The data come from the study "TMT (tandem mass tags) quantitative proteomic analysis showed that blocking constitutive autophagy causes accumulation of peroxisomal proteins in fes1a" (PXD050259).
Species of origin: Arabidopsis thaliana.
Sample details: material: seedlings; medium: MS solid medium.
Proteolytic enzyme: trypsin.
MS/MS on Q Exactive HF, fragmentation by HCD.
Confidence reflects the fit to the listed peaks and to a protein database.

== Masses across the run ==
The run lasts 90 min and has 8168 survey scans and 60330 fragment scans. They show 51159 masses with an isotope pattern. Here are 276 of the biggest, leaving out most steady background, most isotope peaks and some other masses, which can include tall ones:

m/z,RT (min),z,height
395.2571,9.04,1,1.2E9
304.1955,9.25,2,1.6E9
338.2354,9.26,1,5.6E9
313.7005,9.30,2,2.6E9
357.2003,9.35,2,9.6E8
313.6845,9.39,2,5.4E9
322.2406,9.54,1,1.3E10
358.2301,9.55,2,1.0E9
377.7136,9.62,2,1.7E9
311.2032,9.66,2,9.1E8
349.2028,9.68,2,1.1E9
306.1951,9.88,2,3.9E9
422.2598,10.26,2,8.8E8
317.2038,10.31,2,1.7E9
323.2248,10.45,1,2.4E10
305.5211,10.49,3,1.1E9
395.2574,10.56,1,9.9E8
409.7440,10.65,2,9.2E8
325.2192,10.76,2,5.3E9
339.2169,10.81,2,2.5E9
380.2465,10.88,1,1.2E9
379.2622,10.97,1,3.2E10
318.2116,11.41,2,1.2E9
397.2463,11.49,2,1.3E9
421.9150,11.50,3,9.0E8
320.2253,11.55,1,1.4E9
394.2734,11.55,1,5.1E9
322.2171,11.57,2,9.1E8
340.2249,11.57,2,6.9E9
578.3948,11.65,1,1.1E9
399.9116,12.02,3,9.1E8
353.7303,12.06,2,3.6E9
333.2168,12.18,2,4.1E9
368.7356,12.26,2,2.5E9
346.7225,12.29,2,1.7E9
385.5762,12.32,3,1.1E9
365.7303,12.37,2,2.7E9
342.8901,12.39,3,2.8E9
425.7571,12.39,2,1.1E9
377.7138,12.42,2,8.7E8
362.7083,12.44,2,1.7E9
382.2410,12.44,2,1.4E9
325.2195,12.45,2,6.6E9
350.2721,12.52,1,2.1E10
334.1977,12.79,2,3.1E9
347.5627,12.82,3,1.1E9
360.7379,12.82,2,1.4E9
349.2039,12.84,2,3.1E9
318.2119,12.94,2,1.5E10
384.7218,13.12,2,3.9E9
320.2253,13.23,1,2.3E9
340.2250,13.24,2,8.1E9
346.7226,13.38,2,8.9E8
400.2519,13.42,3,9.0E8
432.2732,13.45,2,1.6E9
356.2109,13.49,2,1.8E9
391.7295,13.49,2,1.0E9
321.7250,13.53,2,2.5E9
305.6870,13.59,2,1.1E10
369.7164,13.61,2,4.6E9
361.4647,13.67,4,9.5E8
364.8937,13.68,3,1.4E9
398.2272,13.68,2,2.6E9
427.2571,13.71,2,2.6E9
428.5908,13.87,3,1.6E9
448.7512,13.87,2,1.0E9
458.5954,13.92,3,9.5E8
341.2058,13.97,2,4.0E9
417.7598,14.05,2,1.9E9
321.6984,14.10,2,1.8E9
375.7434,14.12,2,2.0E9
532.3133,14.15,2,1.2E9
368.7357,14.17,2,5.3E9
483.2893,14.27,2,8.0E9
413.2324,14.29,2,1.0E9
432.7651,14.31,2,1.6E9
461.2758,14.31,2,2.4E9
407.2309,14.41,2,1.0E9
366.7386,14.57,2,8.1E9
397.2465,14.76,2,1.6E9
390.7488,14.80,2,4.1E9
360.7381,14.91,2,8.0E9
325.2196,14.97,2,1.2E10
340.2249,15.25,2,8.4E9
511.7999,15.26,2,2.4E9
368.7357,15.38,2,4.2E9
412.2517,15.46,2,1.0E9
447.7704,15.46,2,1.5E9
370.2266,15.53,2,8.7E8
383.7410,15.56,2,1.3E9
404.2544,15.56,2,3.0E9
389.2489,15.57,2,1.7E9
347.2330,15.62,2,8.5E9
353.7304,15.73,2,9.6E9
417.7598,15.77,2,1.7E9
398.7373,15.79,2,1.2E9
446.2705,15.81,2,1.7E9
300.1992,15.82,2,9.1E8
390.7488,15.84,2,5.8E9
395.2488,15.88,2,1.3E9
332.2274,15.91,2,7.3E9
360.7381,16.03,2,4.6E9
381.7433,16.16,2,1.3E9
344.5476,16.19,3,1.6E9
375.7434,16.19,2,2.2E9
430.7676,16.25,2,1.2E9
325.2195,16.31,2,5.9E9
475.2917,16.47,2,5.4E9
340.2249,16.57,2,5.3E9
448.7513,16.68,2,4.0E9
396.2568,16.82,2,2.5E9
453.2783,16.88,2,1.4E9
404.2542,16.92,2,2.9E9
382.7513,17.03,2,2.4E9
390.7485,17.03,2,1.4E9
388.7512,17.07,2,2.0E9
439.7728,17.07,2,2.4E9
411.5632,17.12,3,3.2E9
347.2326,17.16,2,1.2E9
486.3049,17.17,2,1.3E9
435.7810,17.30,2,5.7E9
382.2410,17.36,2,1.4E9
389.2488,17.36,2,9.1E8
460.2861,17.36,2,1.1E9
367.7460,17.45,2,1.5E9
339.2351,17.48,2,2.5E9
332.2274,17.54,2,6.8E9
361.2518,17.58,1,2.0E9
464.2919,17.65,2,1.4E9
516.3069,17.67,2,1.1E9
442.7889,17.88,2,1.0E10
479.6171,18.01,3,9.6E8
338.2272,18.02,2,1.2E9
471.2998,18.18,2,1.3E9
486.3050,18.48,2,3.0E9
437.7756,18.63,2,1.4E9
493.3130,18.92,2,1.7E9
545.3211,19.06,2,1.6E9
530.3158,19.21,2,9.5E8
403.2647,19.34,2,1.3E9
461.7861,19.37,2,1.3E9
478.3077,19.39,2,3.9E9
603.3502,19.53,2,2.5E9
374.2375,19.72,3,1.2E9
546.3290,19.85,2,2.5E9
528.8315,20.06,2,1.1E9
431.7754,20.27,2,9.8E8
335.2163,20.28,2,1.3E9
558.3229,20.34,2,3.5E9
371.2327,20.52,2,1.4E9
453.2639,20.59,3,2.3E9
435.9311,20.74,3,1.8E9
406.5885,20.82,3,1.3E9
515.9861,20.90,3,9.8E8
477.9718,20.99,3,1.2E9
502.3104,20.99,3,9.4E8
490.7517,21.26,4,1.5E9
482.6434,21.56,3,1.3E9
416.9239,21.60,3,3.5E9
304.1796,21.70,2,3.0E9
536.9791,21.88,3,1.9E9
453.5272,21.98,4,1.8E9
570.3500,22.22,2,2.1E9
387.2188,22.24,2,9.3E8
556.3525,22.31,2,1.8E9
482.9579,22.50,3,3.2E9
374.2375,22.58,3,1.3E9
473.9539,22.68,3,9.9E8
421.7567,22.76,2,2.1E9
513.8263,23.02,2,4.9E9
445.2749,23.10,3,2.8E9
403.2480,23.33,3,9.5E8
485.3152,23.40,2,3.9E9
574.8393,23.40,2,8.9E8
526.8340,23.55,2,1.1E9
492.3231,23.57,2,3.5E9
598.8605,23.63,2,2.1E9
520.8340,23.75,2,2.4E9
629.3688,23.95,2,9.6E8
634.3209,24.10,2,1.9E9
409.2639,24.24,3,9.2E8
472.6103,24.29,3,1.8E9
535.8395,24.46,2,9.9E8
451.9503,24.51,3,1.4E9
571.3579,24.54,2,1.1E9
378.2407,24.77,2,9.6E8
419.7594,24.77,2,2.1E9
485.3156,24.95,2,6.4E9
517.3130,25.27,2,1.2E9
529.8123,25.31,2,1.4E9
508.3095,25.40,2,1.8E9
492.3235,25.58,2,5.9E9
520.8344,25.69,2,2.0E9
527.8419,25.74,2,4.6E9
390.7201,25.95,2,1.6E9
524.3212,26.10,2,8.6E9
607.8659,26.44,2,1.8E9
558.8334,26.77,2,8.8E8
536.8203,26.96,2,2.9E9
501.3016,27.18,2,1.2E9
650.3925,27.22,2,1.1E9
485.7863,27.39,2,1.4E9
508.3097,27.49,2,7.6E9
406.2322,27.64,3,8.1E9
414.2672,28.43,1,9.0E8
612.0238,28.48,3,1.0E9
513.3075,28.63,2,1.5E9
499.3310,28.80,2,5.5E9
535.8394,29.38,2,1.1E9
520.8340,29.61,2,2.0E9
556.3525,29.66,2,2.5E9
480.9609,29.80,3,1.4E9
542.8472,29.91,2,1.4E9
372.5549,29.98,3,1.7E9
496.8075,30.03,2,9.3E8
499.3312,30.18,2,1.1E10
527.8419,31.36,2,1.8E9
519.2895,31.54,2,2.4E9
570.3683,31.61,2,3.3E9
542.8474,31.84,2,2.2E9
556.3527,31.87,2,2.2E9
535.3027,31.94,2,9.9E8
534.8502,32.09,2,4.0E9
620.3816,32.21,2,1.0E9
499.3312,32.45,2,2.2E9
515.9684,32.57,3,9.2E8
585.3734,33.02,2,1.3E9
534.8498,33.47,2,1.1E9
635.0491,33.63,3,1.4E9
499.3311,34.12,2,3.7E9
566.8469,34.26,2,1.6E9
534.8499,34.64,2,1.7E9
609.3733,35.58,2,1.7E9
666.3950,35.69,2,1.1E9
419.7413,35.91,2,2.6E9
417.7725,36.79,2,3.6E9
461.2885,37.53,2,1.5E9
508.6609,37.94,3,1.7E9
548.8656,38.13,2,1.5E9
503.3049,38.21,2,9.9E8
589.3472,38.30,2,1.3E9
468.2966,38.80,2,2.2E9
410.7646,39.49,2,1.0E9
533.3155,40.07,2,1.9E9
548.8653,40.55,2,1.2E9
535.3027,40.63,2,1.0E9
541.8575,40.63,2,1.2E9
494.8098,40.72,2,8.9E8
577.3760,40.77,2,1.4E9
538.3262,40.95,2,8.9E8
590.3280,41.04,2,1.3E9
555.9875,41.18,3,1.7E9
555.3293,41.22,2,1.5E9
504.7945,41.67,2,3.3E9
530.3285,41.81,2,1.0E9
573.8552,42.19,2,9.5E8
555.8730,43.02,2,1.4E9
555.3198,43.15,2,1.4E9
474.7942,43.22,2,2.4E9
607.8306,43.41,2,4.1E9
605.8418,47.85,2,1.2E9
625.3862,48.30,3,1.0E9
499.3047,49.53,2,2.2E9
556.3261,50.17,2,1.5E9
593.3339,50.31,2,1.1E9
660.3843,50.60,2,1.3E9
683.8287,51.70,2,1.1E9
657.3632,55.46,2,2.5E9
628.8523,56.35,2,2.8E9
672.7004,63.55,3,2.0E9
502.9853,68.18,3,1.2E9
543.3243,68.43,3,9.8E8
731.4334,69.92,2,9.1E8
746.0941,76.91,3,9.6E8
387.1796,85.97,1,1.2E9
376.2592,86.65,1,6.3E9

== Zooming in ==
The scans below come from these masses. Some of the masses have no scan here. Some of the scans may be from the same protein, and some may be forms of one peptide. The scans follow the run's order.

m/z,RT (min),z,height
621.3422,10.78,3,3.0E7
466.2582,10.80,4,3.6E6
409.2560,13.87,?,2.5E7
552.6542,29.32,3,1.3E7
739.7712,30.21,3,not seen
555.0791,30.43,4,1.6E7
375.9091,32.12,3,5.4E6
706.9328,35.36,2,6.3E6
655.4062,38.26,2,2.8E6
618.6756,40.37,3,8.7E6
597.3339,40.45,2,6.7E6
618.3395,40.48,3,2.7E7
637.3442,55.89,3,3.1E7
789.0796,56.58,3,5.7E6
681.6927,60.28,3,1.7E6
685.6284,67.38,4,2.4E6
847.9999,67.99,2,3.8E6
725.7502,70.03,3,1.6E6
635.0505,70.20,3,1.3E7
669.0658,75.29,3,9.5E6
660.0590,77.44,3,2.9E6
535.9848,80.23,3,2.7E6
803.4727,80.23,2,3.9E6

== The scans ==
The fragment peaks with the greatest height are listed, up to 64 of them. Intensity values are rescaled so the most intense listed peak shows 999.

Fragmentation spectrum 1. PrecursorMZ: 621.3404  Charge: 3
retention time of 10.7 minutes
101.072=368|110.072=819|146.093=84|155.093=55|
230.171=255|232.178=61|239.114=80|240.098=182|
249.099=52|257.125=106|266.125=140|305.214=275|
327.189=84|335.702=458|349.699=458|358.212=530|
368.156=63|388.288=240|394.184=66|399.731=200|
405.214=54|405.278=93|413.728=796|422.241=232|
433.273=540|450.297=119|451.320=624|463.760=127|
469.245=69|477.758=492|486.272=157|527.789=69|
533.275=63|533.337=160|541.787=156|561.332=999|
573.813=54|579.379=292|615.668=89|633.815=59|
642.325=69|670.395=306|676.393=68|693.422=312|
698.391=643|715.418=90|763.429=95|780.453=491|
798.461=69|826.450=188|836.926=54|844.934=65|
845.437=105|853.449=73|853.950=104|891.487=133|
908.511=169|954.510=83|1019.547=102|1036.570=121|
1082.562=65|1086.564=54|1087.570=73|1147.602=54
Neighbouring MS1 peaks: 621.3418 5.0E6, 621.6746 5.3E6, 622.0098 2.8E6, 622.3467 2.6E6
Peak labels: 451.320 [y1 +K[+304.2071]] | 579.379 [y2 +Q] | 693.422 [y3 +N] | 780.453 [y4 +S] | 908.511 [y5 +Q] | 1036.570 [y6 +Q] | 433.273 [b1 +[+304.2071]-Q] | 561.332 [b2 +Q] | 698.391 [b3 +H] | 349.699 [b3²⁺] | 826.450 [b4 +Q] | 413.728 [b4²⁺] | 954.510 [b5 +Q] | 477.758 [b5²⁺] | 1082.562 [b6 +Q] | 541.787 [b6²⁺] | 642.325 [b8²⁺ +SN] | 676.393 [y3-NH3] | 763.429 [y4-NH3] | 891.487 [y5-NH3] | 1019.547 [y6-NH3] | 1147.602 [y7-NH3] | 573.813 [y7-H2O²⁺] | 405.214 [b4-NH3²⁺] | 469.245 [b5-NH3²⁺] | 533.275 [b6-NH3²⁺] | 633.815 [b8-NH3²⁺] | 405.278 [a1] | 533.337 [a2] | 670.395 [a3] | 615.668 [precursor-NH3³⁺] | 257.125 [internal QQ] | 266.125 [internal QH] | 394.184 [internal QHQ] | 101.072 [Q immonium] | 110.072 [H immonium] | 305.214 [tag ion]
Candidates, best first:
- [+304.2071]-QQHQQQSNQK[+304.2071] (high)
From: hypothetical protein (AXX17_At5g56720, A0A178UDG0)

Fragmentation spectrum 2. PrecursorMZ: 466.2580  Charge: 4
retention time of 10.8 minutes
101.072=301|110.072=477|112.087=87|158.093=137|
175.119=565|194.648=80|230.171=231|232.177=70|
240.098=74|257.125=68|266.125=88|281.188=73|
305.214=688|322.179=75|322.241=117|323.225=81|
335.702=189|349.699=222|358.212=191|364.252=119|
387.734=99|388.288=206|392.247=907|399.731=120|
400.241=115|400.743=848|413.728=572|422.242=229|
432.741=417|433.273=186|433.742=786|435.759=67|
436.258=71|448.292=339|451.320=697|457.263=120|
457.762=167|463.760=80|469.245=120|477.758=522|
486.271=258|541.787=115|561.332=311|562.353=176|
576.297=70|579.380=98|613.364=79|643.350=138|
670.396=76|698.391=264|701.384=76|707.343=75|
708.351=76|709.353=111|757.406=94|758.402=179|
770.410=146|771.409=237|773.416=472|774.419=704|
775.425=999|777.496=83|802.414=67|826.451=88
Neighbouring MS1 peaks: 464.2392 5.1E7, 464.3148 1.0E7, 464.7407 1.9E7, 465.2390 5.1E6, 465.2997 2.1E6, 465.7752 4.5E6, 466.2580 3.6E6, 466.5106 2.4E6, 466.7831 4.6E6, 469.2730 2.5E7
Same neutral mass as scan 1, in a different charge state and at about the same time. Shared peaks include scan 1's b3, b3²⁺, b4, b4²⁺, b5²⁺, b6²⁺, y1 and y2.
Peak labels: 451.320 [y1 +K[+304.2071]] | 579.380 [y2 +Q] | 433.273 [b1 +[+304.2071]-Q] | 561.332 [b2 +Q] | 698.391 [b3 +H] | 349.699 [b3²⁺] | 826.451 [b4 +Q] | 413.728 [b4²⁺] | 477.758 [b5²⁺ +Q] | 541.787 [b6²⁺ +Q] | 562.353 [y2-NH3] | 469.245 [b5-NH3²⁺] | 576.297 [b7-H2O²⁺] | 670.396 [a3] | 101.072 [Q immonium] | 110.072 [H immonium] | 305.214 [tag ion]
Candidates, best first:
- [+304.2071]-QQHQQQSNQK[+304.2071] (high)
From: hypothetical protein (AXX17_At5g56720, A0A178UDG0)

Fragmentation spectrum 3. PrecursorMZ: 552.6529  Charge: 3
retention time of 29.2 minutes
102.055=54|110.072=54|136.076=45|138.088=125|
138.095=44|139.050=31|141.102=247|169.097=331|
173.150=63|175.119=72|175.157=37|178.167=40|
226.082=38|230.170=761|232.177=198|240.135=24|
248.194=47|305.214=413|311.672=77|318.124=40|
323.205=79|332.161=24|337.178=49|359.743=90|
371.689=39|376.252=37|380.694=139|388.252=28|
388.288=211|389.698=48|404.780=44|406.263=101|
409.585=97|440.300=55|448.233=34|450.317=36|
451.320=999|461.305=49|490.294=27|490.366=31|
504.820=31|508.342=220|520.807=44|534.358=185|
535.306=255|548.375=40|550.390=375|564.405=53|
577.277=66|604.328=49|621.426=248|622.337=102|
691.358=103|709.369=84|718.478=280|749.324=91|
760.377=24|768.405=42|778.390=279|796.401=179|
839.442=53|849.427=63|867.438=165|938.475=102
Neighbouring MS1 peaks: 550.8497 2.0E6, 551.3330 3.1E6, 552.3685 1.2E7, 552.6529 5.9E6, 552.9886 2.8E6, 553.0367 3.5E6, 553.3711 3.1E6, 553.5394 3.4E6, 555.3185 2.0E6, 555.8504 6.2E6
Peak labels: 451.320 [y1 +K[+304.2071]] | 550.390 [y2 +V] | 621.426 [y3 +A] | 718.478 [y4 +P] | 359.743 [y4²⁺] | 406.263 [b1 +[+304.2071]-T] | 535.306 [b2 +E] | 622.337 [b3 +S] | 709.369 [b4 +S] | 796.401 [b5 +S] | 867.438 [b6 +A] | 938.475 [b7 +A] | 604.328 [b3-H2O] | 691.358 [b4-H2O] | 778.390 [b5-H2O] | 849.427 [b6-H2O] | 768.405 [a5] | 839.442 [a6] | 141.102 [internal AP-CO] | 169.097 [internal AP] | 240.135 [internal AAP] | 102.055 [E immonium] | 305.214 [tag ion]
Candidates, best first:
- [+304.2071]-TESSSAAPAVK[+304.2071] (high)
From: Photosystem I reaction center subunit II-2, chloroplastic (PSAD2, Q9SA56)

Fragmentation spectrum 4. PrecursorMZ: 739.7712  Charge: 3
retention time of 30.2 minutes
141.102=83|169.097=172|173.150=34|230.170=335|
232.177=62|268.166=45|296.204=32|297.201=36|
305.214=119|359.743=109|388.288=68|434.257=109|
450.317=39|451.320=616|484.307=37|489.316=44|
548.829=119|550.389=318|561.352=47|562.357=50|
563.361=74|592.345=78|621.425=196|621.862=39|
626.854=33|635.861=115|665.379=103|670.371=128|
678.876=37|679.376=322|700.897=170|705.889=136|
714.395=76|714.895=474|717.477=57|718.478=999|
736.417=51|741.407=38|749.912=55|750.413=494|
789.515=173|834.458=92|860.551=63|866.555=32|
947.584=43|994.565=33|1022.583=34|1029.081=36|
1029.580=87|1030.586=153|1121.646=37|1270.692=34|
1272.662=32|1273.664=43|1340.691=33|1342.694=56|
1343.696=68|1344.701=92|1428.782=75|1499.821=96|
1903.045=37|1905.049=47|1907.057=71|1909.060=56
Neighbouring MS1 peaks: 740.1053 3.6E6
Relative to scan 3, this peptide measures about 561.35 Da heavier. Shared peaks include scan 3's y1, y2, y3, y4 and y4²⁺. Moved by the same mass: that scan's b6 to 1428.782 (b8 here), b7 to 1499.821 (b9 here).
Peak labels: 451.320 [y1 +K[+304.2071]] | 550.389 [y2 +V] | 621.425 [y3 +A] | 718.478 [y4 +P] | 359.743 [y4²⁺] | 789.515 [y5 +A] | 860.551 [y6 +A] | 947.584 [y7 +S] | 1121.646 [y9 +SS] | 434.257 [b1 +[+304.2071]-E] | 866.555 [b2 +K[+304.2071]] | 484.307 [b3²⁺ +T] | 548.829 [b4²⁺ +E] | 592.345 [b5²⁺ +S] | 635.861 [b6²⁺ +S] | 679.376 [b7²⁺ +S] | 1428.782 [b8 +A] | 714.895 [b8²⁺] | 1499.821 [b9 +A] | 750.413 [b9²⁺] | 834.458 [b11²⁺ +PA] | 626.854 [b6-H2O²⁺] | 670.371 [b7-H2O²⁺] | 705.889 [b8-H2O²⁺] | 741.407 [b9-H2O²⁺] | 141.102 [internal AP-CO] | 169.097 [internal AP] | 268.166 [internal PAV] | 305.214 [tag ion]
Candidates, best first:
- [+304.2071]-EK[+304.2071]TESSSAAPAVK[+304.2071] (high)
From: Photosystem I reaction center subunit II-2, chloroplastic (PSAD2, Q9SA56)

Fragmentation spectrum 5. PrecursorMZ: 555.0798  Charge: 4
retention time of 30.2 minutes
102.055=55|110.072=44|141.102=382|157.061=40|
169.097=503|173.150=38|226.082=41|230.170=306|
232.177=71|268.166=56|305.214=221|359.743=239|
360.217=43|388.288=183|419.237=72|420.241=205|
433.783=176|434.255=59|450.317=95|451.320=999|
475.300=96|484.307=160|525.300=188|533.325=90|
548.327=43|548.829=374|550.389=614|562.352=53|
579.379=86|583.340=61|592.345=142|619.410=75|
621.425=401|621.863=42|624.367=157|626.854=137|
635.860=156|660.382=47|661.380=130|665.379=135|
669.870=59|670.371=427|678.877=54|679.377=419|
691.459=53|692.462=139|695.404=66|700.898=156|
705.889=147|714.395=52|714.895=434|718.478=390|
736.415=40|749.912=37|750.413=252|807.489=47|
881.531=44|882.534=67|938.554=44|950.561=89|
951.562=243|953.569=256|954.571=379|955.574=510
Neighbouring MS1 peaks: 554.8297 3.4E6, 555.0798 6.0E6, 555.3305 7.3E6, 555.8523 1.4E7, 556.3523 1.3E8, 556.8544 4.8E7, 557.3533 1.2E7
The same neutral mass as scan 4, in a different charge state and at about the same time. Recurring here: scan 4's b7²⁺, b8²⁺, b9²⁺, y1, y2, y3, y4 and y4²⁺.
Peak labels: 451.320 [y1 +K[+304.2071]] | 550.389 [y2 +V] | 621.425 [y3 +A] | 718.478 [y4 +P] | 359.743 [y4²⁺] | 434.255 [b1 +[+304.2071]-E] | 433.783 [b2²⁺ +K[+304.2071]] | 484.307 [b3²⁺ +T] | 548.829 [b4²⁺ +E] | 592.345 [b5²⁺ +S] | 635.860 [b6²⁺ +S] | 679.377 [b7²⁺ +S] | 714.895 [b8²⁺ +A] | 750.413 [b9²⁺ +A] | 475.300 [b3-H2O²⁺] | 583.340 [b5-H2O²⁺] | 626.854 [b6-H2O²⁺] | 670.371 [b7-H2O²⁺] | 705.889 [b8-H2O²⁺] | 141.102 [internal AP-CO] | 169.097 [internal AP] | 268.166 [internal PAV] | 102.055 [E immonium] | 305.214 [tag ion]
Candidates, best first:
- [+304.2071]-EK[+304.2071]TESSSAAPAVK[+304.2071] (high)
From: Photosystem I reaction center subunit II-2, chloroplastic (PSAD2, Q9SA56)

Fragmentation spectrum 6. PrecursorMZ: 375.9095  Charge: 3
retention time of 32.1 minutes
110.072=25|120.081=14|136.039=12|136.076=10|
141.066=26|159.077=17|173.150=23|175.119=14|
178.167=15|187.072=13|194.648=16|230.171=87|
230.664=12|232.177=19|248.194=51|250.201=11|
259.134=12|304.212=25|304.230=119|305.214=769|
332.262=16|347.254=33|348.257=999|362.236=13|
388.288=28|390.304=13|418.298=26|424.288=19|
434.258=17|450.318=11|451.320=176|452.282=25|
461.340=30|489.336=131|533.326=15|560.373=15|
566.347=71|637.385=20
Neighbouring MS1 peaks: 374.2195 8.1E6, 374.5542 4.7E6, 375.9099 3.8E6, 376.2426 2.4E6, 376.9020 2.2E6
Peak labels: none
Candidates, best first: unknown

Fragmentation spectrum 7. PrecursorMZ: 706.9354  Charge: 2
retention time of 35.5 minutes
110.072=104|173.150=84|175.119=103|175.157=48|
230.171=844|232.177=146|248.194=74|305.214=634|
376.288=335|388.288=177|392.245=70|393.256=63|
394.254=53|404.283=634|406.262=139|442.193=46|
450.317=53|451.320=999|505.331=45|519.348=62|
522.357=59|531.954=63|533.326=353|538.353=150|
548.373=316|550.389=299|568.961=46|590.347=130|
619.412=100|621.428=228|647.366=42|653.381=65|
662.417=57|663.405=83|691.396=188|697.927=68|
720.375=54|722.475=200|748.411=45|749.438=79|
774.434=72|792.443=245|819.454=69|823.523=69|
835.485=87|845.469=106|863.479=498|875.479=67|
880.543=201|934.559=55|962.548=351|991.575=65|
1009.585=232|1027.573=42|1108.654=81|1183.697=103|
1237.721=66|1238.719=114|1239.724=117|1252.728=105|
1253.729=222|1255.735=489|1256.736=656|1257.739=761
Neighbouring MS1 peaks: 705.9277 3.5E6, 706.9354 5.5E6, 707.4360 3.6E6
Peak labels: 451.320 [y1 +K[+304.2071]] | 550.389 [y2 +V] | 621.428 [y3 +A] | 722.475 [y4 +T] | 823.523 [y5 +T] | 880.543 [y6 +G] | 1009.585 [y7 +E] | 404.283 [b1 +[+304.2071]-V] | 533.326 [b2 +E] | 590.347 [b3 +G] | 691.396 [b4 +T] | 792.443 [b5 +T] | 863.479 [b6 +A] | 962.548 [b7 +V] | 991.575 [y7-H2O] | 774.434 [b5-H2O] | 845.469 [b6-H2O] | 376.288 [a1] | 505.331 [a2] | 663.405 [a4] | 835.485 [a6] | 934.559 [a7] | 697.927 [precursor-H2O²⁺] | 305.214 [tag ion]
Candidates, best first:
- [+304.2071]-VEGTTAVK[+304.2071] (high)
From: hypothetical protein (AXX17_At5g56720, A0A178UDG0)

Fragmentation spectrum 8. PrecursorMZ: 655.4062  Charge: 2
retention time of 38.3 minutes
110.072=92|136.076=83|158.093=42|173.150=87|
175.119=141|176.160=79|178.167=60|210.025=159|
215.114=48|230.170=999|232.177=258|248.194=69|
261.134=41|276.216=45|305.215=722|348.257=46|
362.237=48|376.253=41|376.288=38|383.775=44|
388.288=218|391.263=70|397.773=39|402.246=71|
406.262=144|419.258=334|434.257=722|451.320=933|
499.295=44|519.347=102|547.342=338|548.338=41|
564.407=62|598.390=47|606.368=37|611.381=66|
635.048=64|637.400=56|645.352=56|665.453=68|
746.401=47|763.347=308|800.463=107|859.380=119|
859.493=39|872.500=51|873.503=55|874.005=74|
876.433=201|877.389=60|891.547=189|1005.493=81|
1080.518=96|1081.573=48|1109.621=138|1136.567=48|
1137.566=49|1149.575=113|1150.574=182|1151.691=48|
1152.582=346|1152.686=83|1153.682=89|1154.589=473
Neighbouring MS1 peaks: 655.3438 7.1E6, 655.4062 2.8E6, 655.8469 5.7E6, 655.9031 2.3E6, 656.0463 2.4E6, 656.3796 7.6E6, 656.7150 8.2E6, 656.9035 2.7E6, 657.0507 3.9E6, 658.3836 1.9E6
Peak labels: none
Candidates, best first: no peptide assigned

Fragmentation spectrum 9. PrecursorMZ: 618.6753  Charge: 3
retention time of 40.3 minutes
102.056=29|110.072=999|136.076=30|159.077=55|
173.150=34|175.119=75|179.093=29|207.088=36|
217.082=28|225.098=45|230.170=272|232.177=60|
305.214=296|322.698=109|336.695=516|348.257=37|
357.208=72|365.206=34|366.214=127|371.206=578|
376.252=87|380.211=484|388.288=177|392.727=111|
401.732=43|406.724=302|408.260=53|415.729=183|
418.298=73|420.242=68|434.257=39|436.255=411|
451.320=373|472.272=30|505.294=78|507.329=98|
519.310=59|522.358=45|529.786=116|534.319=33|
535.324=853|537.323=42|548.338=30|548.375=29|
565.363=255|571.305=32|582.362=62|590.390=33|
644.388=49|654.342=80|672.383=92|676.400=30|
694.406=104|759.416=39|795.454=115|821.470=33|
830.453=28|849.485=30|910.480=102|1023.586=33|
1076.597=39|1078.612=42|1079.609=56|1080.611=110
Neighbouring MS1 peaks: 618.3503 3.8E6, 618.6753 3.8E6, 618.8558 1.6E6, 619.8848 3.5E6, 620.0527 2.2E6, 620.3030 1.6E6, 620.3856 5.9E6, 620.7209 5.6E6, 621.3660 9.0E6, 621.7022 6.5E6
Peak labels: 451.320 [y1 +K[+304.2071]] | 565.363 [y2 +N] | 694.406 [y3 +E] | 795.454 [y4 +T] | 910.480 [y5 +D] | 436.255 [b1 +[+304.2071]-M] | 535.324 [b2 +V] | 672.383 [b3 +H] | 336.695 [b3²⁺] | 759.416 [b4 +S] | 380.211 [b4²⁺] | 830.453 [b5 +A] | 415.729 [b5²⁺] | 472.272 [b6²⁺ +L] | 529.786 [b7²⁺ +D] | 548.338 [y2-NH3] | 676.400 [y3-H2O] | 1076.597 [y7-H2O] | 371.206 [b4-H2O²⁺] | 406.724 [b5-H2O²⁺] | 571.305 [b8-H2O²⁺] | 408.260 [a1] | 507.329 [a2] | 644.388 [a3] | 159.077 [internal SA] | 207.088 [internal HS-H2O] | 217.082 [internal DT] | 225.098 [internal HS] | 102.056 [E immonium] | 110.072 [H immonium] | 305.214 [tag ion]
Candidates, best first:
- [+304.2071]-MVHSALDTENK[+304.2071] picked at isotope +1 (high)
From: hypothetical protein (AXX17_At5g56720, A0A178UDG0)

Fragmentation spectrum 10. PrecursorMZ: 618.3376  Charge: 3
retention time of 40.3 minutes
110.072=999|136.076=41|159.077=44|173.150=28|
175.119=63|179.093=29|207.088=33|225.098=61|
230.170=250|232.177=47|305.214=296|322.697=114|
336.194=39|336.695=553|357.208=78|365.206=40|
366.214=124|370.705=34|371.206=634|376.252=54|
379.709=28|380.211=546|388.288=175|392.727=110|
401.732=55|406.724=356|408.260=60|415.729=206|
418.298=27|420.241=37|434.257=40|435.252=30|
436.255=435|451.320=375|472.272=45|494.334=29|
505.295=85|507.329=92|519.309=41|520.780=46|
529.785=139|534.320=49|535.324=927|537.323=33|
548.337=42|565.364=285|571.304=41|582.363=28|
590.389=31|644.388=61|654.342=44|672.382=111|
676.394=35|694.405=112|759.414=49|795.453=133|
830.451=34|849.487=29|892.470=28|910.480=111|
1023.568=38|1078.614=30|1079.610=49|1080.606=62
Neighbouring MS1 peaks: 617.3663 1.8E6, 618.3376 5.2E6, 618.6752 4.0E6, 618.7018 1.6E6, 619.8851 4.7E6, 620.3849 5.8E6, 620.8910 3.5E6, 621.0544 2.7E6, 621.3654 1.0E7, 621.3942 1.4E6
Peak labels: 451.320 [y1 +K[+304.2071]] | 565.364 [y2 +N] | 694.405 [y3 +E] | 795.453 [y4 +T] | 910.480 [y5 +D] | 1023.568 [y6 +L] | 436.255 [b1 +[+304.2071]-M] | 535.324 [b2 +V] | 672.382 [b3 +H] | 336.695 [b3²⁺] | 759.414 [b4 +S] | 380.211 [b4²⁺] | 830.451 [b5 +A] | 415.729 [b5²⁺] | 472.272 [b6²⁺ +L] | 529.785 [b7²⁺ +D] | 548.337 [y2-NH3] | 676.394 [y3-H2O] | 892.470 [y5-H2O] | 371.206 [b4-H2O²⁺] | 406.724 [b5-H2O²⁺] | 520.780 [b7-H2O²⁺] | 571.304 [b8-H2O²⁺] | 408.260 [a1] | 507.329 [a2] | 644.388 [a3] | 159.077 [internal SA] | 207.088 [internal HS-H2O] | 225.098 [internal HS] | 110.072 [H immonium] | 305.214 [tag ion]
Candidates, best first:
- [+304.2071]-MVHSALDTENK[+304.2071] (fairly high)
From: hypothetical protein (AXX17_At5g56720, A0A178UDG0)

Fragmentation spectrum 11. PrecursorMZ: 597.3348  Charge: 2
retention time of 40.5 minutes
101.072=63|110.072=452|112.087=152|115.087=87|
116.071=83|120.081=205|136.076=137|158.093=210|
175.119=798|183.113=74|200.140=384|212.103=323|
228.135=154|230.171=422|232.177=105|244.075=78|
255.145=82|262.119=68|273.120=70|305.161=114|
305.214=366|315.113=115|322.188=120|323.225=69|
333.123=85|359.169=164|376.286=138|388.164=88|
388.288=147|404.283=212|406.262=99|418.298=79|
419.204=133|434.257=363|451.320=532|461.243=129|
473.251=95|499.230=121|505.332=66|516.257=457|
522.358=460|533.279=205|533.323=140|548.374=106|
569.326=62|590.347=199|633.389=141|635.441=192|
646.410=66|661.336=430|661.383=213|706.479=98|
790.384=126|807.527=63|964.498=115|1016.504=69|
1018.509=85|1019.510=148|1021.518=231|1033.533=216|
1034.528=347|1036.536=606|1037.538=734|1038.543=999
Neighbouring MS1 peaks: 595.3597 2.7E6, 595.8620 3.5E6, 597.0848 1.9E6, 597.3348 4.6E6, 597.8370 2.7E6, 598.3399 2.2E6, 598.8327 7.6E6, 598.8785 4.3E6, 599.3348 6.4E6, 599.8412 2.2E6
Peak labels: 175.119 [y1 +R] | 322.188 [y2 +F] | 533.279 [y4 +PN] | 661.336 [y6 +GA] | 790.384 [y7 +E] | 404.283 [b1 +[+304.2071]-V] | 533.323 [b2 +E] | 590.347 [b3 +G] | 661.383 [b4 +A] | 158.093 [y1-NH3] | 305.161 [y2-NH3] | 419.204 [y3-NH3] | 516.257 [y4-NH3] | 376.286 [a1] | 505.332 [a2] | 633.389 [a4] | 359.169 [internal PNF] | 112.087 [R-NH3 immonium] | 120.081 [F immonium] | 305.214 [tag ion]
Candidates, best first:
- [+304.2071]-VEGAPNFR (high)
From: Metal ion-binding protein (At3g62010, F4IX22)

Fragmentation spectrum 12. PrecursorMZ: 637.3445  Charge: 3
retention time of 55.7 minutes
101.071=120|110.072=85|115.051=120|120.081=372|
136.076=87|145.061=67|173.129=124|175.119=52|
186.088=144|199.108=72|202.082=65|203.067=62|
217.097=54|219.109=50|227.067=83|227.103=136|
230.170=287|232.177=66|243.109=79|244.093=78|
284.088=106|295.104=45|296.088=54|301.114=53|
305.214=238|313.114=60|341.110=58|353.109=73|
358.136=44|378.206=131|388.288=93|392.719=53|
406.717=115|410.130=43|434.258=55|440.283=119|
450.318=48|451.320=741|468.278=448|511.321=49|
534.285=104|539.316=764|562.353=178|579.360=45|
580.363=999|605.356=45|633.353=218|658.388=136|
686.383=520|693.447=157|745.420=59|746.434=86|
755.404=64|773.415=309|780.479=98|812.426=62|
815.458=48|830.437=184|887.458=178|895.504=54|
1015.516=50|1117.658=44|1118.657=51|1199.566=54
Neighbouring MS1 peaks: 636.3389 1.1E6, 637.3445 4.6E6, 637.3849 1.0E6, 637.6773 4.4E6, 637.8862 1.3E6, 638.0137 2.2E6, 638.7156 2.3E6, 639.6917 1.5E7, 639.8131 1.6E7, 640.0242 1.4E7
Peak labels: 451.320 [y1 +K[+304.2071]] | 580.363 [y2 +E] | 693.447 [y3 +I] | 780.479 [y4 +S] | 895.504 [y5 +D] | 468.278 [b1 +[+304.2071]-Y] | 539.316 [b2 +A] | 686.383 [b3 +F] | 773.415 [b4 +S] | 830.437 [b5 +G] | 887.458 [b6 +G] | 1015.516 [b7 +Q] | 562.353 [y2-H2O] | 755.404 [b4-H2O] | 812.426 [b5-H2O] | 1199.566 [b9-H2O] | 440.283 [a1] | 511.321 [a2] | 658.388 [a3] | 745.420 [a4] | 115.051 [internal GG] | 145.061 [internal SG] | 186.088 [internal GQ] | 202.082 [internal SGG] | 203.067 [internal DS] | 243.109 [internal GGQ] | 244.093 [internal QD] | 301.114 [internal GQD] | 358.136 [internal GGQD] | 101.071 [Q immonium] | 120.081 [F immonium] | 136.076 [Y immonium] | 305.214 [tag ion]
Candidates, best first:
- [+304.2071]-YAFSGGQDSIEK[+304.2071] (high)
From: Tryptophan--tRNA ligase, cytoplasmic (At3g04600, Q9SR15)

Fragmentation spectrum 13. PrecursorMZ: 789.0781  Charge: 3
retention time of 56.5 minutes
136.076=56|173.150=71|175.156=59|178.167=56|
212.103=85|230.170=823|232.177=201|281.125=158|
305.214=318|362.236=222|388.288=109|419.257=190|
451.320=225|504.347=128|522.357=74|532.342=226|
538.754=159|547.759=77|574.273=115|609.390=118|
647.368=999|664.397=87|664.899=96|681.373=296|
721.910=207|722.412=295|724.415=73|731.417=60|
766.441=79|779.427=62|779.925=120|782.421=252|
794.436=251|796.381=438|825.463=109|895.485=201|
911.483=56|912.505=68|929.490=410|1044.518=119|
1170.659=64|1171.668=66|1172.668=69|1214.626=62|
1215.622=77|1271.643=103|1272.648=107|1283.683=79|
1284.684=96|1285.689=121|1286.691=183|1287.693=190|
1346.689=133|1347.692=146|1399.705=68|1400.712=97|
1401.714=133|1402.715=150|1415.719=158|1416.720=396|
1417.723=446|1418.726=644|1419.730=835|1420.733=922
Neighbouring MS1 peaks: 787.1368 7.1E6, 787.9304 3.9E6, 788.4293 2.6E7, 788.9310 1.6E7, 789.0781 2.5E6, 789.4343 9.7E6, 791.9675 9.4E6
Peak labels: 451.320 [y1 +K[+304.2071]] | 522.357 [y2 +A] | 609.390 [y3 +S] | 724.415 [y4 +D] | 825.463 [y5 +T] | 796.381 [b5] | 504.347 [y2-H2O] | 136.076 [Y immonium] | 305.214 [tag ion]
Candidates, best first:
- [+304.2071]-MSASDPNSAIYVTDSAK[+304.2071] (fairly high)
From: Tryptophan--tRNA ligase, cytoplasmic (At3g04600, Q9SR15)

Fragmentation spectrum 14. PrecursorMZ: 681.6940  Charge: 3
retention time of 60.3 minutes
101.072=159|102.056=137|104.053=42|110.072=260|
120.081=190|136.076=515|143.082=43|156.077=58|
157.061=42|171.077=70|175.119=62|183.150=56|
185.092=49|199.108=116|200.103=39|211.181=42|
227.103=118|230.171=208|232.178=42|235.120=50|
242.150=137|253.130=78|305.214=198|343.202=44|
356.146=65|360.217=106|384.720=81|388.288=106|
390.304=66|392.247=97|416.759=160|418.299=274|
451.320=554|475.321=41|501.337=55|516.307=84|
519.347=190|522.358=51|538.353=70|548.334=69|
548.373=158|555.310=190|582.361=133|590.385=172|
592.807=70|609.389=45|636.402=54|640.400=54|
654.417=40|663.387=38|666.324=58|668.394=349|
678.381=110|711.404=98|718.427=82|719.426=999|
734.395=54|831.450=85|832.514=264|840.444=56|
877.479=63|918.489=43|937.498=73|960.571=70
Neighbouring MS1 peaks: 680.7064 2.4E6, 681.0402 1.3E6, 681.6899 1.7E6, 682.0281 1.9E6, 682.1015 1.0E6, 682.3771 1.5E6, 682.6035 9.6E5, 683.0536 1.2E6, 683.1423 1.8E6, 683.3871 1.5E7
Peak labels: 451.320 [y1 +K[+304.2071]] | 582.361 [y2 +M] | 711.404 [y3 +E] | 840.444 [y4 +E] | 937.498 [y5 +P] | 392.247 [b1 +[+304.2071]-S] | 555.310 [b2 +Y] | 668.394 [b3 +L] | 831.450 [b4 +Y] | 918.489 [b5 +S] | 640.400 [a3] | 356.146 [internal PEE] | 102.056 [E immonium] | 104.053 [M immonium] | 136.076 [Y immonium] | 305.214 [tag ion]
Candidates, best first:
- [+304.2071]-SYLYSTSPEEMK[+304.2071] (high)
From: Metal ion-binding protein (At3g62010, F4IX22)

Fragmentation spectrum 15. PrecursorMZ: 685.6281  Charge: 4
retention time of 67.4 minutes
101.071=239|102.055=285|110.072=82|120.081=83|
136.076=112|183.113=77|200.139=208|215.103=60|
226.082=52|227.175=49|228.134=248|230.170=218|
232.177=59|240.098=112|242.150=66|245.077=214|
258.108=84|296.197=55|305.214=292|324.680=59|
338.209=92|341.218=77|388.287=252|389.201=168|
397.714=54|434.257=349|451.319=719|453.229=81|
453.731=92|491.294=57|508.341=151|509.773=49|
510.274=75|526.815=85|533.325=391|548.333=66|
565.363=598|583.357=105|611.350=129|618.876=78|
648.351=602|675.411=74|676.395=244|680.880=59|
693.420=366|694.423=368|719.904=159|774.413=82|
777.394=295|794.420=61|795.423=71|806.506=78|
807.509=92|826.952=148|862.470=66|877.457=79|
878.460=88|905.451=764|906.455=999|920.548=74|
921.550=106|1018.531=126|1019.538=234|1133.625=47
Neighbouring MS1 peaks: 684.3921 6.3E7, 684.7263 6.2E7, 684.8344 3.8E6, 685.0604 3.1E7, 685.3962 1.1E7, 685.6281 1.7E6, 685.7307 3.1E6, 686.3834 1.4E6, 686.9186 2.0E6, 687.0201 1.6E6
Peak labels: 451.319 [y1 +K[+304.2071]] | 611.350 [y2 +C[+57.0215]] | 774.413 [y3 +Y] | 434.257 [b1 +[+304.2071]-E] | 491.294 [b3²⁺ +K[+304.2071]D] | 526.815 [b4²⁺ +A] | 583.357 [b5²⁺ +L] | 618.876 [b6²⁺ +A] | 719.904 [b8²⁺ +SD] | 826.952 [b10²⁺ +VD] | 862.470 [b11²⁺ +A] | 680.880 [precursor-H2O⁴⁺] | 101.071 [Q immonium] | 102.055 [E immonium] | 136.076 [Y immonium] | 305.214 [tag ion]
Candidates, best first:
- [+304.2071]-EK[+304.2071]DALASDVDAIQYC[+57.0215]K[+304.2071] picked at isotope +1 (high)
From: Metal ion-binding protein (At3g62010, F4IX22)

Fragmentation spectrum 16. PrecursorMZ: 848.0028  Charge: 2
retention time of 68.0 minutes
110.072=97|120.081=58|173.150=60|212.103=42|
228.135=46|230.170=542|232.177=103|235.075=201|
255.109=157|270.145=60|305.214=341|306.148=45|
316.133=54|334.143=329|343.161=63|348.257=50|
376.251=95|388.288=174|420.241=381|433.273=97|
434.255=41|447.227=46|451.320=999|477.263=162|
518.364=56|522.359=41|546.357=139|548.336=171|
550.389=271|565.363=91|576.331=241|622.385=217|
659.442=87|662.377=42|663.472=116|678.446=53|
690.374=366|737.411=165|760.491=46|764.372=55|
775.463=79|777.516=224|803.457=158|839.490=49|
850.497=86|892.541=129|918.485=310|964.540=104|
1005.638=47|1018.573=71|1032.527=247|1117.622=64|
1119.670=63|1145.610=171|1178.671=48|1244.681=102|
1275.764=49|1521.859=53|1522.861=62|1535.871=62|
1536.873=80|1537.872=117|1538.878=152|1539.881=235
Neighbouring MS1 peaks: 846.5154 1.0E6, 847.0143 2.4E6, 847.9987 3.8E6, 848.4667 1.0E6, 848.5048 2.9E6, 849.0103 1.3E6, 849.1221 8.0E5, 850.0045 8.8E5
Peak labels: 451.320 [y1 +K[+304.2071]] | 550.389 [y2 +V] | 663.472 [y3 +L] | 777.516 [y4 +N] | 892.541 [y5 +D] | 1119.670 [y7 +NI] | 1275.764 [y9 +GV] | 420.241 [b1 +[+304.2071]-D] | 477.263 [b2 +G] | 576.331 [b3 +V] | 690.374 [b4 +N] | 803.457 [b5 +I] | 918.485 [b6 +D] | 1032.527 [b7 +N] | 1145.610 [b8 +L] | 1244.681 [b9 +V] | 760.491 [y4-NH3] | 548.336 [a3] | 662.377 [a4] | 775.463 [a5] | 1117.622 [a8] | 839.490 [precursor-NH3²⁺] | 228.135 [internal NI] | 343.161 [internal NID] | 305.214 [tag ion]
Candidates, best first:
- [+304.2071]-DGVNIDNLVK[+304.2071] (high)
From: hypothetical protein (AXX17_At5g56720, A0A178UDG0)

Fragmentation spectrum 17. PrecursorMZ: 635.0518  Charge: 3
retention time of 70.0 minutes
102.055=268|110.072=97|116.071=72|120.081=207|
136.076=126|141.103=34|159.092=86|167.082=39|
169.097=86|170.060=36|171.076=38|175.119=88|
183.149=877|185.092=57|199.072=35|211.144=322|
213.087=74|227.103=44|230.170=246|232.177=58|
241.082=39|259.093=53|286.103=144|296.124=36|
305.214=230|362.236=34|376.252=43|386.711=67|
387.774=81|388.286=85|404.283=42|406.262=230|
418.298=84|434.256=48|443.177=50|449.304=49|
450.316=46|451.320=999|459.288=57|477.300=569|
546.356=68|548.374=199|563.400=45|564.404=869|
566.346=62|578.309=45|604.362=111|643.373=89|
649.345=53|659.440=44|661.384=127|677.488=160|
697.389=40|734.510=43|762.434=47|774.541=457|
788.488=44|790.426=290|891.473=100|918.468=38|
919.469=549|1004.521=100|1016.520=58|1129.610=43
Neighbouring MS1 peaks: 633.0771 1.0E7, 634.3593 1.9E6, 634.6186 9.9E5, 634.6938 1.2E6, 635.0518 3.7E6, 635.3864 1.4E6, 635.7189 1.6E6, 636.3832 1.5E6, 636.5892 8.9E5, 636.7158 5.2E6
Peak labels: 451.320 [y1 +K[+304.2071]] | 564.404 [y2 +L] | 677.488 [y3 +I] | 774.541 [y4 +P] | 387.774 [y4²⁺] | 406.262 [b1 +[+304.2071]-T] | 477.300 [b2 +A] | 661.384 [b4 +PS] | 790.426 [b5 +E] | 919.469 [b6 +E] | 1016.520 [b7 +P] | 1129.610 [b8 +I] | 459.288 [b2-H2O] | 643.373 [b4-H2O] | 449.304 [a2] | 546.356 [a3] | 762.434 [a5] | 891.473 [a6] | 141.103 [internal AP-CO] | 167.082 [internal PS-H2O] | 169.097 [internal AP] | 183.149 [internal PI-CO] | 185.092 [internal PS] | 211.144 [internal PI] | 227.103 [internal EP] | 241.082 [internal EE-H2O] | 259.093 [internal EE] | 443.177 [internal PSEE] | 102.055 [E immonium] | 305.214 [tag ion]
Candidates, best first:
- [+304.2071]-TAPSEEPIPILK[+304.2071] (high)
From: hypothetical protein (AXX17_At5g56720, A0A178UDG0)

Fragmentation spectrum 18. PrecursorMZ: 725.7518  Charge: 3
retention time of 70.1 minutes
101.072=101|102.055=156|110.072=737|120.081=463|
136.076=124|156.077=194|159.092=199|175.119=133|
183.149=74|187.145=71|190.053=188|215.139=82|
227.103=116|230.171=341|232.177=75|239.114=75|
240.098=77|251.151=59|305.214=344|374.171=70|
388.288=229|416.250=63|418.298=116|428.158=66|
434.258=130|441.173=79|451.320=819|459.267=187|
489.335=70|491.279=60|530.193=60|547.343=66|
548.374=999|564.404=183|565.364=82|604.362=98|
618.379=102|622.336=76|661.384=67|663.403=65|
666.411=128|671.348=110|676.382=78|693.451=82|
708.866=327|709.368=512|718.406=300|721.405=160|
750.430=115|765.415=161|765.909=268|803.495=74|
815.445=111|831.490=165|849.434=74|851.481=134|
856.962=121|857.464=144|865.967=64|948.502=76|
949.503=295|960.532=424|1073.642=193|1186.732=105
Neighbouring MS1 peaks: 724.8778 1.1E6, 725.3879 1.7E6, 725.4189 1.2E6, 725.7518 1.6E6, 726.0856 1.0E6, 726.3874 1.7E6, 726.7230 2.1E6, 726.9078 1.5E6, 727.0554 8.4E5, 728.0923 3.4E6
Peak labels: 451.320 [y1 +K[+304.2071]] | 548.374 [y2 +P] | 663.403 [y3 +D] | 750.430 [y4 +S] | 851.481 [y5 +T] | 434.258 [b1 +[+304.2071]-E] | 491.279 [b2 +G] | 604.362 [b3 +L] | 661.384 [b4 +G] | 718.406 [b5 +G] | 831.490 [b6 +L] | 960.532 [b7 +E] | 803.495 [a6] | 441.173 [internal HTSD] | 102.055 [E immonium] | 110.072 [H immonium] | 305.214 [tag ion]
Candidates, best first:
- [+304.2071]-EGLGGLELLHTSDPK[+304.2071] picked at isotope +1 (high)
From: hypothetical protein (AXX17_At5g56720, A0A178UDG0)

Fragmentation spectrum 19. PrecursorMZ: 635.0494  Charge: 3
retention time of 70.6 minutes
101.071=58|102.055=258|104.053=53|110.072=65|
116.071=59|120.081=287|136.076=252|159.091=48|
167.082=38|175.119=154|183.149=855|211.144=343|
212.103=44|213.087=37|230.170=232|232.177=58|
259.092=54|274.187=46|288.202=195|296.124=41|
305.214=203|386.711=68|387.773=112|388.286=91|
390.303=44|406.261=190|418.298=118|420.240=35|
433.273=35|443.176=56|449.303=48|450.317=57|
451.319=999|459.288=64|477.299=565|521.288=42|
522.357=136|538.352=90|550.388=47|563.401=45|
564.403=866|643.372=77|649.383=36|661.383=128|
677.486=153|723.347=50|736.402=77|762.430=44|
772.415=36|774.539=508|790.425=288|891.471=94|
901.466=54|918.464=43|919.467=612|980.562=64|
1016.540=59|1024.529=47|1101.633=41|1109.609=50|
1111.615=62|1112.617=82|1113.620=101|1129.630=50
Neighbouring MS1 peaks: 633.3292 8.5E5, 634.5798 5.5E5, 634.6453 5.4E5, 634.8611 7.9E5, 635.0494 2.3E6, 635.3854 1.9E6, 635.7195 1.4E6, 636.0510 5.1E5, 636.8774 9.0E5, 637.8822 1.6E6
Same precursor as scan 17. Recurring here: scan 17's b4, b5, b6, y1, y2, y3, y4 and y4²⁺.
Peak labels: 451.319 [y1 +K[+304.2071]] | 564.403 [y2 +L] | 677.486 [y3 +I] | 774.539 [y4 +P] | 387.773 [y4²⁺] | 406.261 [b1 +[+304.2071]-T] | 477.299 [b2 +A] | 661.383 [b4 +PS] | 790.425 [b5 +E] | 919.467 [b6 +E] | 459.288 [b2-H2O] | 643.372 [b4-H2O] | 772.415 [b5-H2O] | 449.303 [a2] | 762.430 [a5] | 891.471 [a6] | 183.149 [internal PI-CO] | 211.144 [internal PI] | 259.092 [internal EE] | 443.176 [internal PSEE] | 102.055 [E immonium] | 305.214 [tag ion]
Candidates, best first:
- [+304.2071]-TAPSEEPIPILK[+304.2071] (high)
From: hypothetical protein (AXX17_At5g56720, A0A178UDG0)

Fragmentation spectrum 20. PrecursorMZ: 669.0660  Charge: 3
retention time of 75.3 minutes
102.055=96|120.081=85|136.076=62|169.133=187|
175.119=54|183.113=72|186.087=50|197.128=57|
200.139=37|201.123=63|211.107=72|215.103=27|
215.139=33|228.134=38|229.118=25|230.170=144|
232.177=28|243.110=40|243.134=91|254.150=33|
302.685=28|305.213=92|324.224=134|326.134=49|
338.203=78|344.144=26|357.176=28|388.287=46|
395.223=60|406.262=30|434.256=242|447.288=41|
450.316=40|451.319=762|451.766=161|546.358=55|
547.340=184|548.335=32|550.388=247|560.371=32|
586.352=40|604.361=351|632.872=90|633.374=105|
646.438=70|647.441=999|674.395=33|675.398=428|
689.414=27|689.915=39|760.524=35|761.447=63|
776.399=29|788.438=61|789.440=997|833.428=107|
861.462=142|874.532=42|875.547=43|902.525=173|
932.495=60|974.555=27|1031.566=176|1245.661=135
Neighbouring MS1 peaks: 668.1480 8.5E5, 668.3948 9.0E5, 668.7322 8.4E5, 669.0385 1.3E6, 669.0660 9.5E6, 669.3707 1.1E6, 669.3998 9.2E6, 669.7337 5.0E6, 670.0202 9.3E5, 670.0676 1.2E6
Peak labels: 451.319 [y1 +K[+304.2071]] | 550.388 [y2 +V] | 647.441 [y3 +P] | 324.224 [y3²⁺] | 760.524 [y4 +I] | 875.547 [y5 +D] | 434.256 [b1 +[+304.2071]-E] | 547.340 [b2 +L] | 604.361 [b3 +G] | 675.398 [b4 +A] | 789.440 [b5 +N] | 902.525 [b6 +L] | 1031.566 [b7 +E] | 1245.661 [b9 +VD] | 586.352 [b3-H2O] | 406.262 [a1] | 761.447 [a5] | 874.532 [a6] | 169.133 [internal PV-CO] | 186.087 [internal AN] | 197.128 [internal PV] | 200.139 [internal NL-CO] | 201.123 [internal EV-CO] | 211.107 [internal EV-H2O] | 215.103 [internal VD] | 215.139 [internal LE-CO] | 228.134 [internal NL] | 229.118 [internal EV] | 243.110 [internal GAN] | 243.134 [internal LE] | 326.134 [internal EVD-H2O] | 344.144 [internal EVD] | 357.176 [internal NLE] | 102.055 [E immonium] | 305.213 [tag ion]
Candidates, best first:
- [+304.2071]-ELGANLEVDIPVK[+304.2071] (high)
From: Tryptophan--tRNA ligase, cytoplasmic (At3g04600, Q9SR15)

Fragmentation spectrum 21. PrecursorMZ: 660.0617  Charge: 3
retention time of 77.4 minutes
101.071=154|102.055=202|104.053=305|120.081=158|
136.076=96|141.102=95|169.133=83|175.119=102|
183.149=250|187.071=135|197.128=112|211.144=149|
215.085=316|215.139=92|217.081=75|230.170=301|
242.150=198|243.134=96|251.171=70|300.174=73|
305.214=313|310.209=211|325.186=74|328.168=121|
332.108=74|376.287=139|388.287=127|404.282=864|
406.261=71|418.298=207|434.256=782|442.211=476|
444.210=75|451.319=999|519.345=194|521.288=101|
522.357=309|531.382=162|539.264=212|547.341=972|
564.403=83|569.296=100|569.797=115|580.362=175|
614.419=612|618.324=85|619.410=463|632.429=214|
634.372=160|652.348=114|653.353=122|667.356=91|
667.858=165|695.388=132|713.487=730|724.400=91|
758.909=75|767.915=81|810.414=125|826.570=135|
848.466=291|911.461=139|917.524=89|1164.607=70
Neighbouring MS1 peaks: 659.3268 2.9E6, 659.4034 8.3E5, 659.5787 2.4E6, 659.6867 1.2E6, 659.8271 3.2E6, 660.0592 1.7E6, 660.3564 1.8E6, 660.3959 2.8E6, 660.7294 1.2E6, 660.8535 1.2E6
Peak labels: 451.319 [y1 +K[+304.2071]] | 580.362 [y2 +E] | 695.388 [y3 +D] | 810.414 [y4 +D] | 911.461 [y5 +T] | 404.282 [b1 +[+304.2071]-V] | 614.419 [b3 +PL] | 713.487 [b4 +V] | 826.570 [b5 +I] | 376.287 [a1] | 332.108 [internal TDD] | 101.071 [Q immonium] | 102.055 [E immonium] | 305.214 [tag ion]
Candidates, best first:
- [+304.2071]-VPLVIQLTDDEK[+304.2071] (high)
From: Tryptophan--tRNA ligase, cytoplasmic (At3g04600, Q9SR15)

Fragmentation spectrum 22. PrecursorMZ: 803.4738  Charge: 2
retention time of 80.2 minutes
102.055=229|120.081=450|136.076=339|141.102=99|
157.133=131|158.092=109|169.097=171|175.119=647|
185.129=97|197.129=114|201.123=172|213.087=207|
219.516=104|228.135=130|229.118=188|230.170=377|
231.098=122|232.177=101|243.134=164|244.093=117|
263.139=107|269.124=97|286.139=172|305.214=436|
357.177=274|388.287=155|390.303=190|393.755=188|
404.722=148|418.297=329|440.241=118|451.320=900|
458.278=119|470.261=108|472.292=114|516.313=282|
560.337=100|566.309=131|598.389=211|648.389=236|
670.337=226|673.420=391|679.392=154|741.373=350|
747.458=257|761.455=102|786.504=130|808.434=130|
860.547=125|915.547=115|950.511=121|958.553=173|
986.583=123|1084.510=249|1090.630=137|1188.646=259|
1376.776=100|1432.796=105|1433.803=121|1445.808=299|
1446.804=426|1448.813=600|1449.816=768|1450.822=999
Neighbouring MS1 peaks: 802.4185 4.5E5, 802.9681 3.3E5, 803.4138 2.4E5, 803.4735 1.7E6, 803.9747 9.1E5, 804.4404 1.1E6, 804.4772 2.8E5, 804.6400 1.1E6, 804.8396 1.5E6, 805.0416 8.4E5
Peak labels: 175.119 [y1 +R] | 516.313 [y4 +IVE] | 958.553 [y8] | 1188.646 [y10 +TE] | 418.297 [b1 +[+304.2071]-L] | 648.389 [b3 +TE] | 747.458 [b4 +V] | 860.547 [b5 +L] | 1090.630 [b7 +TE] | 158.092 [y1-NH3] | 390.303 [a1] | 102.055 [E immonium] | 305.214 [tag ion]
Candidates, best first:
- [+304.2071]-LTEVLTEIVER (high)
From: Tryptophan--tRNA ligase, cytoplasmic (At3g04600, Q9SR15)

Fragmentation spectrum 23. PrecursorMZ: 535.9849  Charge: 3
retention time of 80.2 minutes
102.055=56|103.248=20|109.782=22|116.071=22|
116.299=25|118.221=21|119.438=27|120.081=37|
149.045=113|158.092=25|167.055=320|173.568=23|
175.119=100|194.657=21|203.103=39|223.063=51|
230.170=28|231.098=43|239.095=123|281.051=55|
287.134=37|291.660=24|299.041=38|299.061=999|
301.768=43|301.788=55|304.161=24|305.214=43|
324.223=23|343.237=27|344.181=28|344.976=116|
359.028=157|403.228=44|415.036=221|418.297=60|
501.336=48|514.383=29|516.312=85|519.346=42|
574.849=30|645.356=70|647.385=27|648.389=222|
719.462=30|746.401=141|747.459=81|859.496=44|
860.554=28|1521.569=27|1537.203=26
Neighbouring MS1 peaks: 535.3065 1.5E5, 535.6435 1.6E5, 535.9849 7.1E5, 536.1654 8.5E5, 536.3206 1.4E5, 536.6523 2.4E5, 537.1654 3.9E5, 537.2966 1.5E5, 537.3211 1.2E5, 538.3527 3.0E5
Same neutral mass as scan 22, at another charge and at about the same time. Shared peaks include that scan's b1, b3, b4, b5, y1 and y4.
Peak labels: 175.119 [y1 +R] | 304.161 [y2 +E] | 403.228 [y3 +V] | 516.312 [y4 +I] | 645.356 [y5 +E] | 746.401 [y6 +T] | 859.496 [y7 +L] | 418.297 [b1 +[+304.2071]-L] | 519.346 [b2 +T] | 648.389 [b3 +E] | 747.459 [b4 +V] | 860.554 [b5 +L] | 158.092 [y1-NH3] | 287.134 [y2-NH3] | 501.336 [b2-H2O] | 719.462 [a4] | 344.181 [internal LTE] | 102.055 [E immonium] | 305.214 [tag ion]
Candidates, best first:
- [+304.2071]-LTEVLTEIVER (high)
From: Tryptophan--tRNA ligase, cytoplasmic (At3g04600, Q9SR15)

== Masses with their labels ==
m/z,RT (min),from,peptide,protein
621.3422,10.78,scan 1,[+304.2071]-QQHQQQSNQK[+304.2071],hypothetical protein (A0A178UDG0)
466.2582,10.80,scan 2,[+304.2071]-QQHQQQSNQK[+304.2071],hypothetical protein (A0A178UDG0)
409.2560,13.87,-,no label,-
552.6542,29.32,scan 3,[+304.2071]-TESSSAAPAVK[+304.2071],PSAD2
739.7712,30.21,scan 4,[+304.2071]-EK[+304.2071]TESSSAAPAVK[+304.2071],PSAD2
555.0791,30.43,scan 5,[+304.2071]-EK[+304.2071]TESSSAAPAVK[+304.2071],PSAD2
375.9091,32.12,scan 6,no label,-
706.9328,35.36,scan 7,[+304.2071]-VEGTTAVK[+304.2071],hypothetical protein (A0A178UDG0)
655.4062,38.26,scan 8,no label,-
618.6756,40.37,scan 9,[+304.2071]-MVHSALDTENK[+304.2071] picked at isotope +1,hypothetical protein (A0A178UDG0)
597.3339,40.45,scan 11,[+304.2071]-VEGAPNFR,Metal ion-binding protein (F4IX22)
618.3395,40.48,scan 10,[+304.2071]-MVHSALDTENK[+304.2071],hypothetical protein (A0A178UDG0)
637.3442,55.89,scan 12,[+304.2071]-YAFSGGQDSIEK[+304.2071],At3g04600
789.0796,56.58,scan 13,[+304.2071]-MSASDPNSAIYVTDSAK[+304.2071],At3g04600
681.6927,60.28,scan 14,[+304.2071]-SYLYSTSPEEMK[+304.2071],Metal ion-binding protein (F4IX22)
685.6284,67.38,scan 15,[+304.2071]-EK[+304.2071]DALASDVDAIQYC[+57.0215]K[+304.2071] picked at isotope +1,Metal ion-binding protein (F4IX22)
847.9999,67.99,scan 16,[+304.2071]-DGVNIDNLVK[+304.2071],hypothetical protein (A0A178UDG0)
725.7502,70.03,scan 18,[+304.2071]-EGLGGLELLHTSDPK[+304.2071] picked at isotope +1,hypothetical protein (A0A178UDG0)
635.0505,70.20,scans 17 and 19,[+304.2071]-TAPSEEPIPILK[+304.2071],hypothetical protein (A0A178UDG0)
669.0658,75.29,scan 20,[+304.2071]-ELGANLEVDIPVK[+304.2071],At3g04600
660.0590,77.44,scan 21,[+304.2071]-VPLVIQLTDDEK[+304.2071],At3g04600
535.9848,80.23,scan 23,[+304.2071]-LTEVLTEIVER,At3g04600
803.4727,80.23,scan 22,[+304.2071]-LTEVLTEIVER,At3g04600

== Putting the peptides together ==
- Scans 1, 2, 7, 9, 10, 16, 17, 18 and 19: 6 peptides of hypothetical protein (AXX17_At5g56720, A0A178UDG0). These scans cover residues 48-57, 195-205, 374-388, 394-403, 458-465 and 486-497 of its 646 residues.
- Scans 3, 4 and 5: 2 peptides of Photosystem I reaction center subunit II-2, chloroplastic (PSAD2, Q9SA56). These scans cover residues 45-57 of its 204 residues.
- Scans 11, 14 and 15: 3 peptides of Metal ion-binding protein (At3g62010, F4IX22). These scans cover residues 464-471, 1063-1078 and 1221-1232 of its 1254 residues.
- Scans 12, 13, 20, 21, 22 and 23: 5 peptides of Tryptophan--tRNA ligase, cytoplasmic (At3g04600, Q9SR15). These scans cover residues 122-133, 281-297, 306-317, 320-332 and 365-375 of its 402 residues.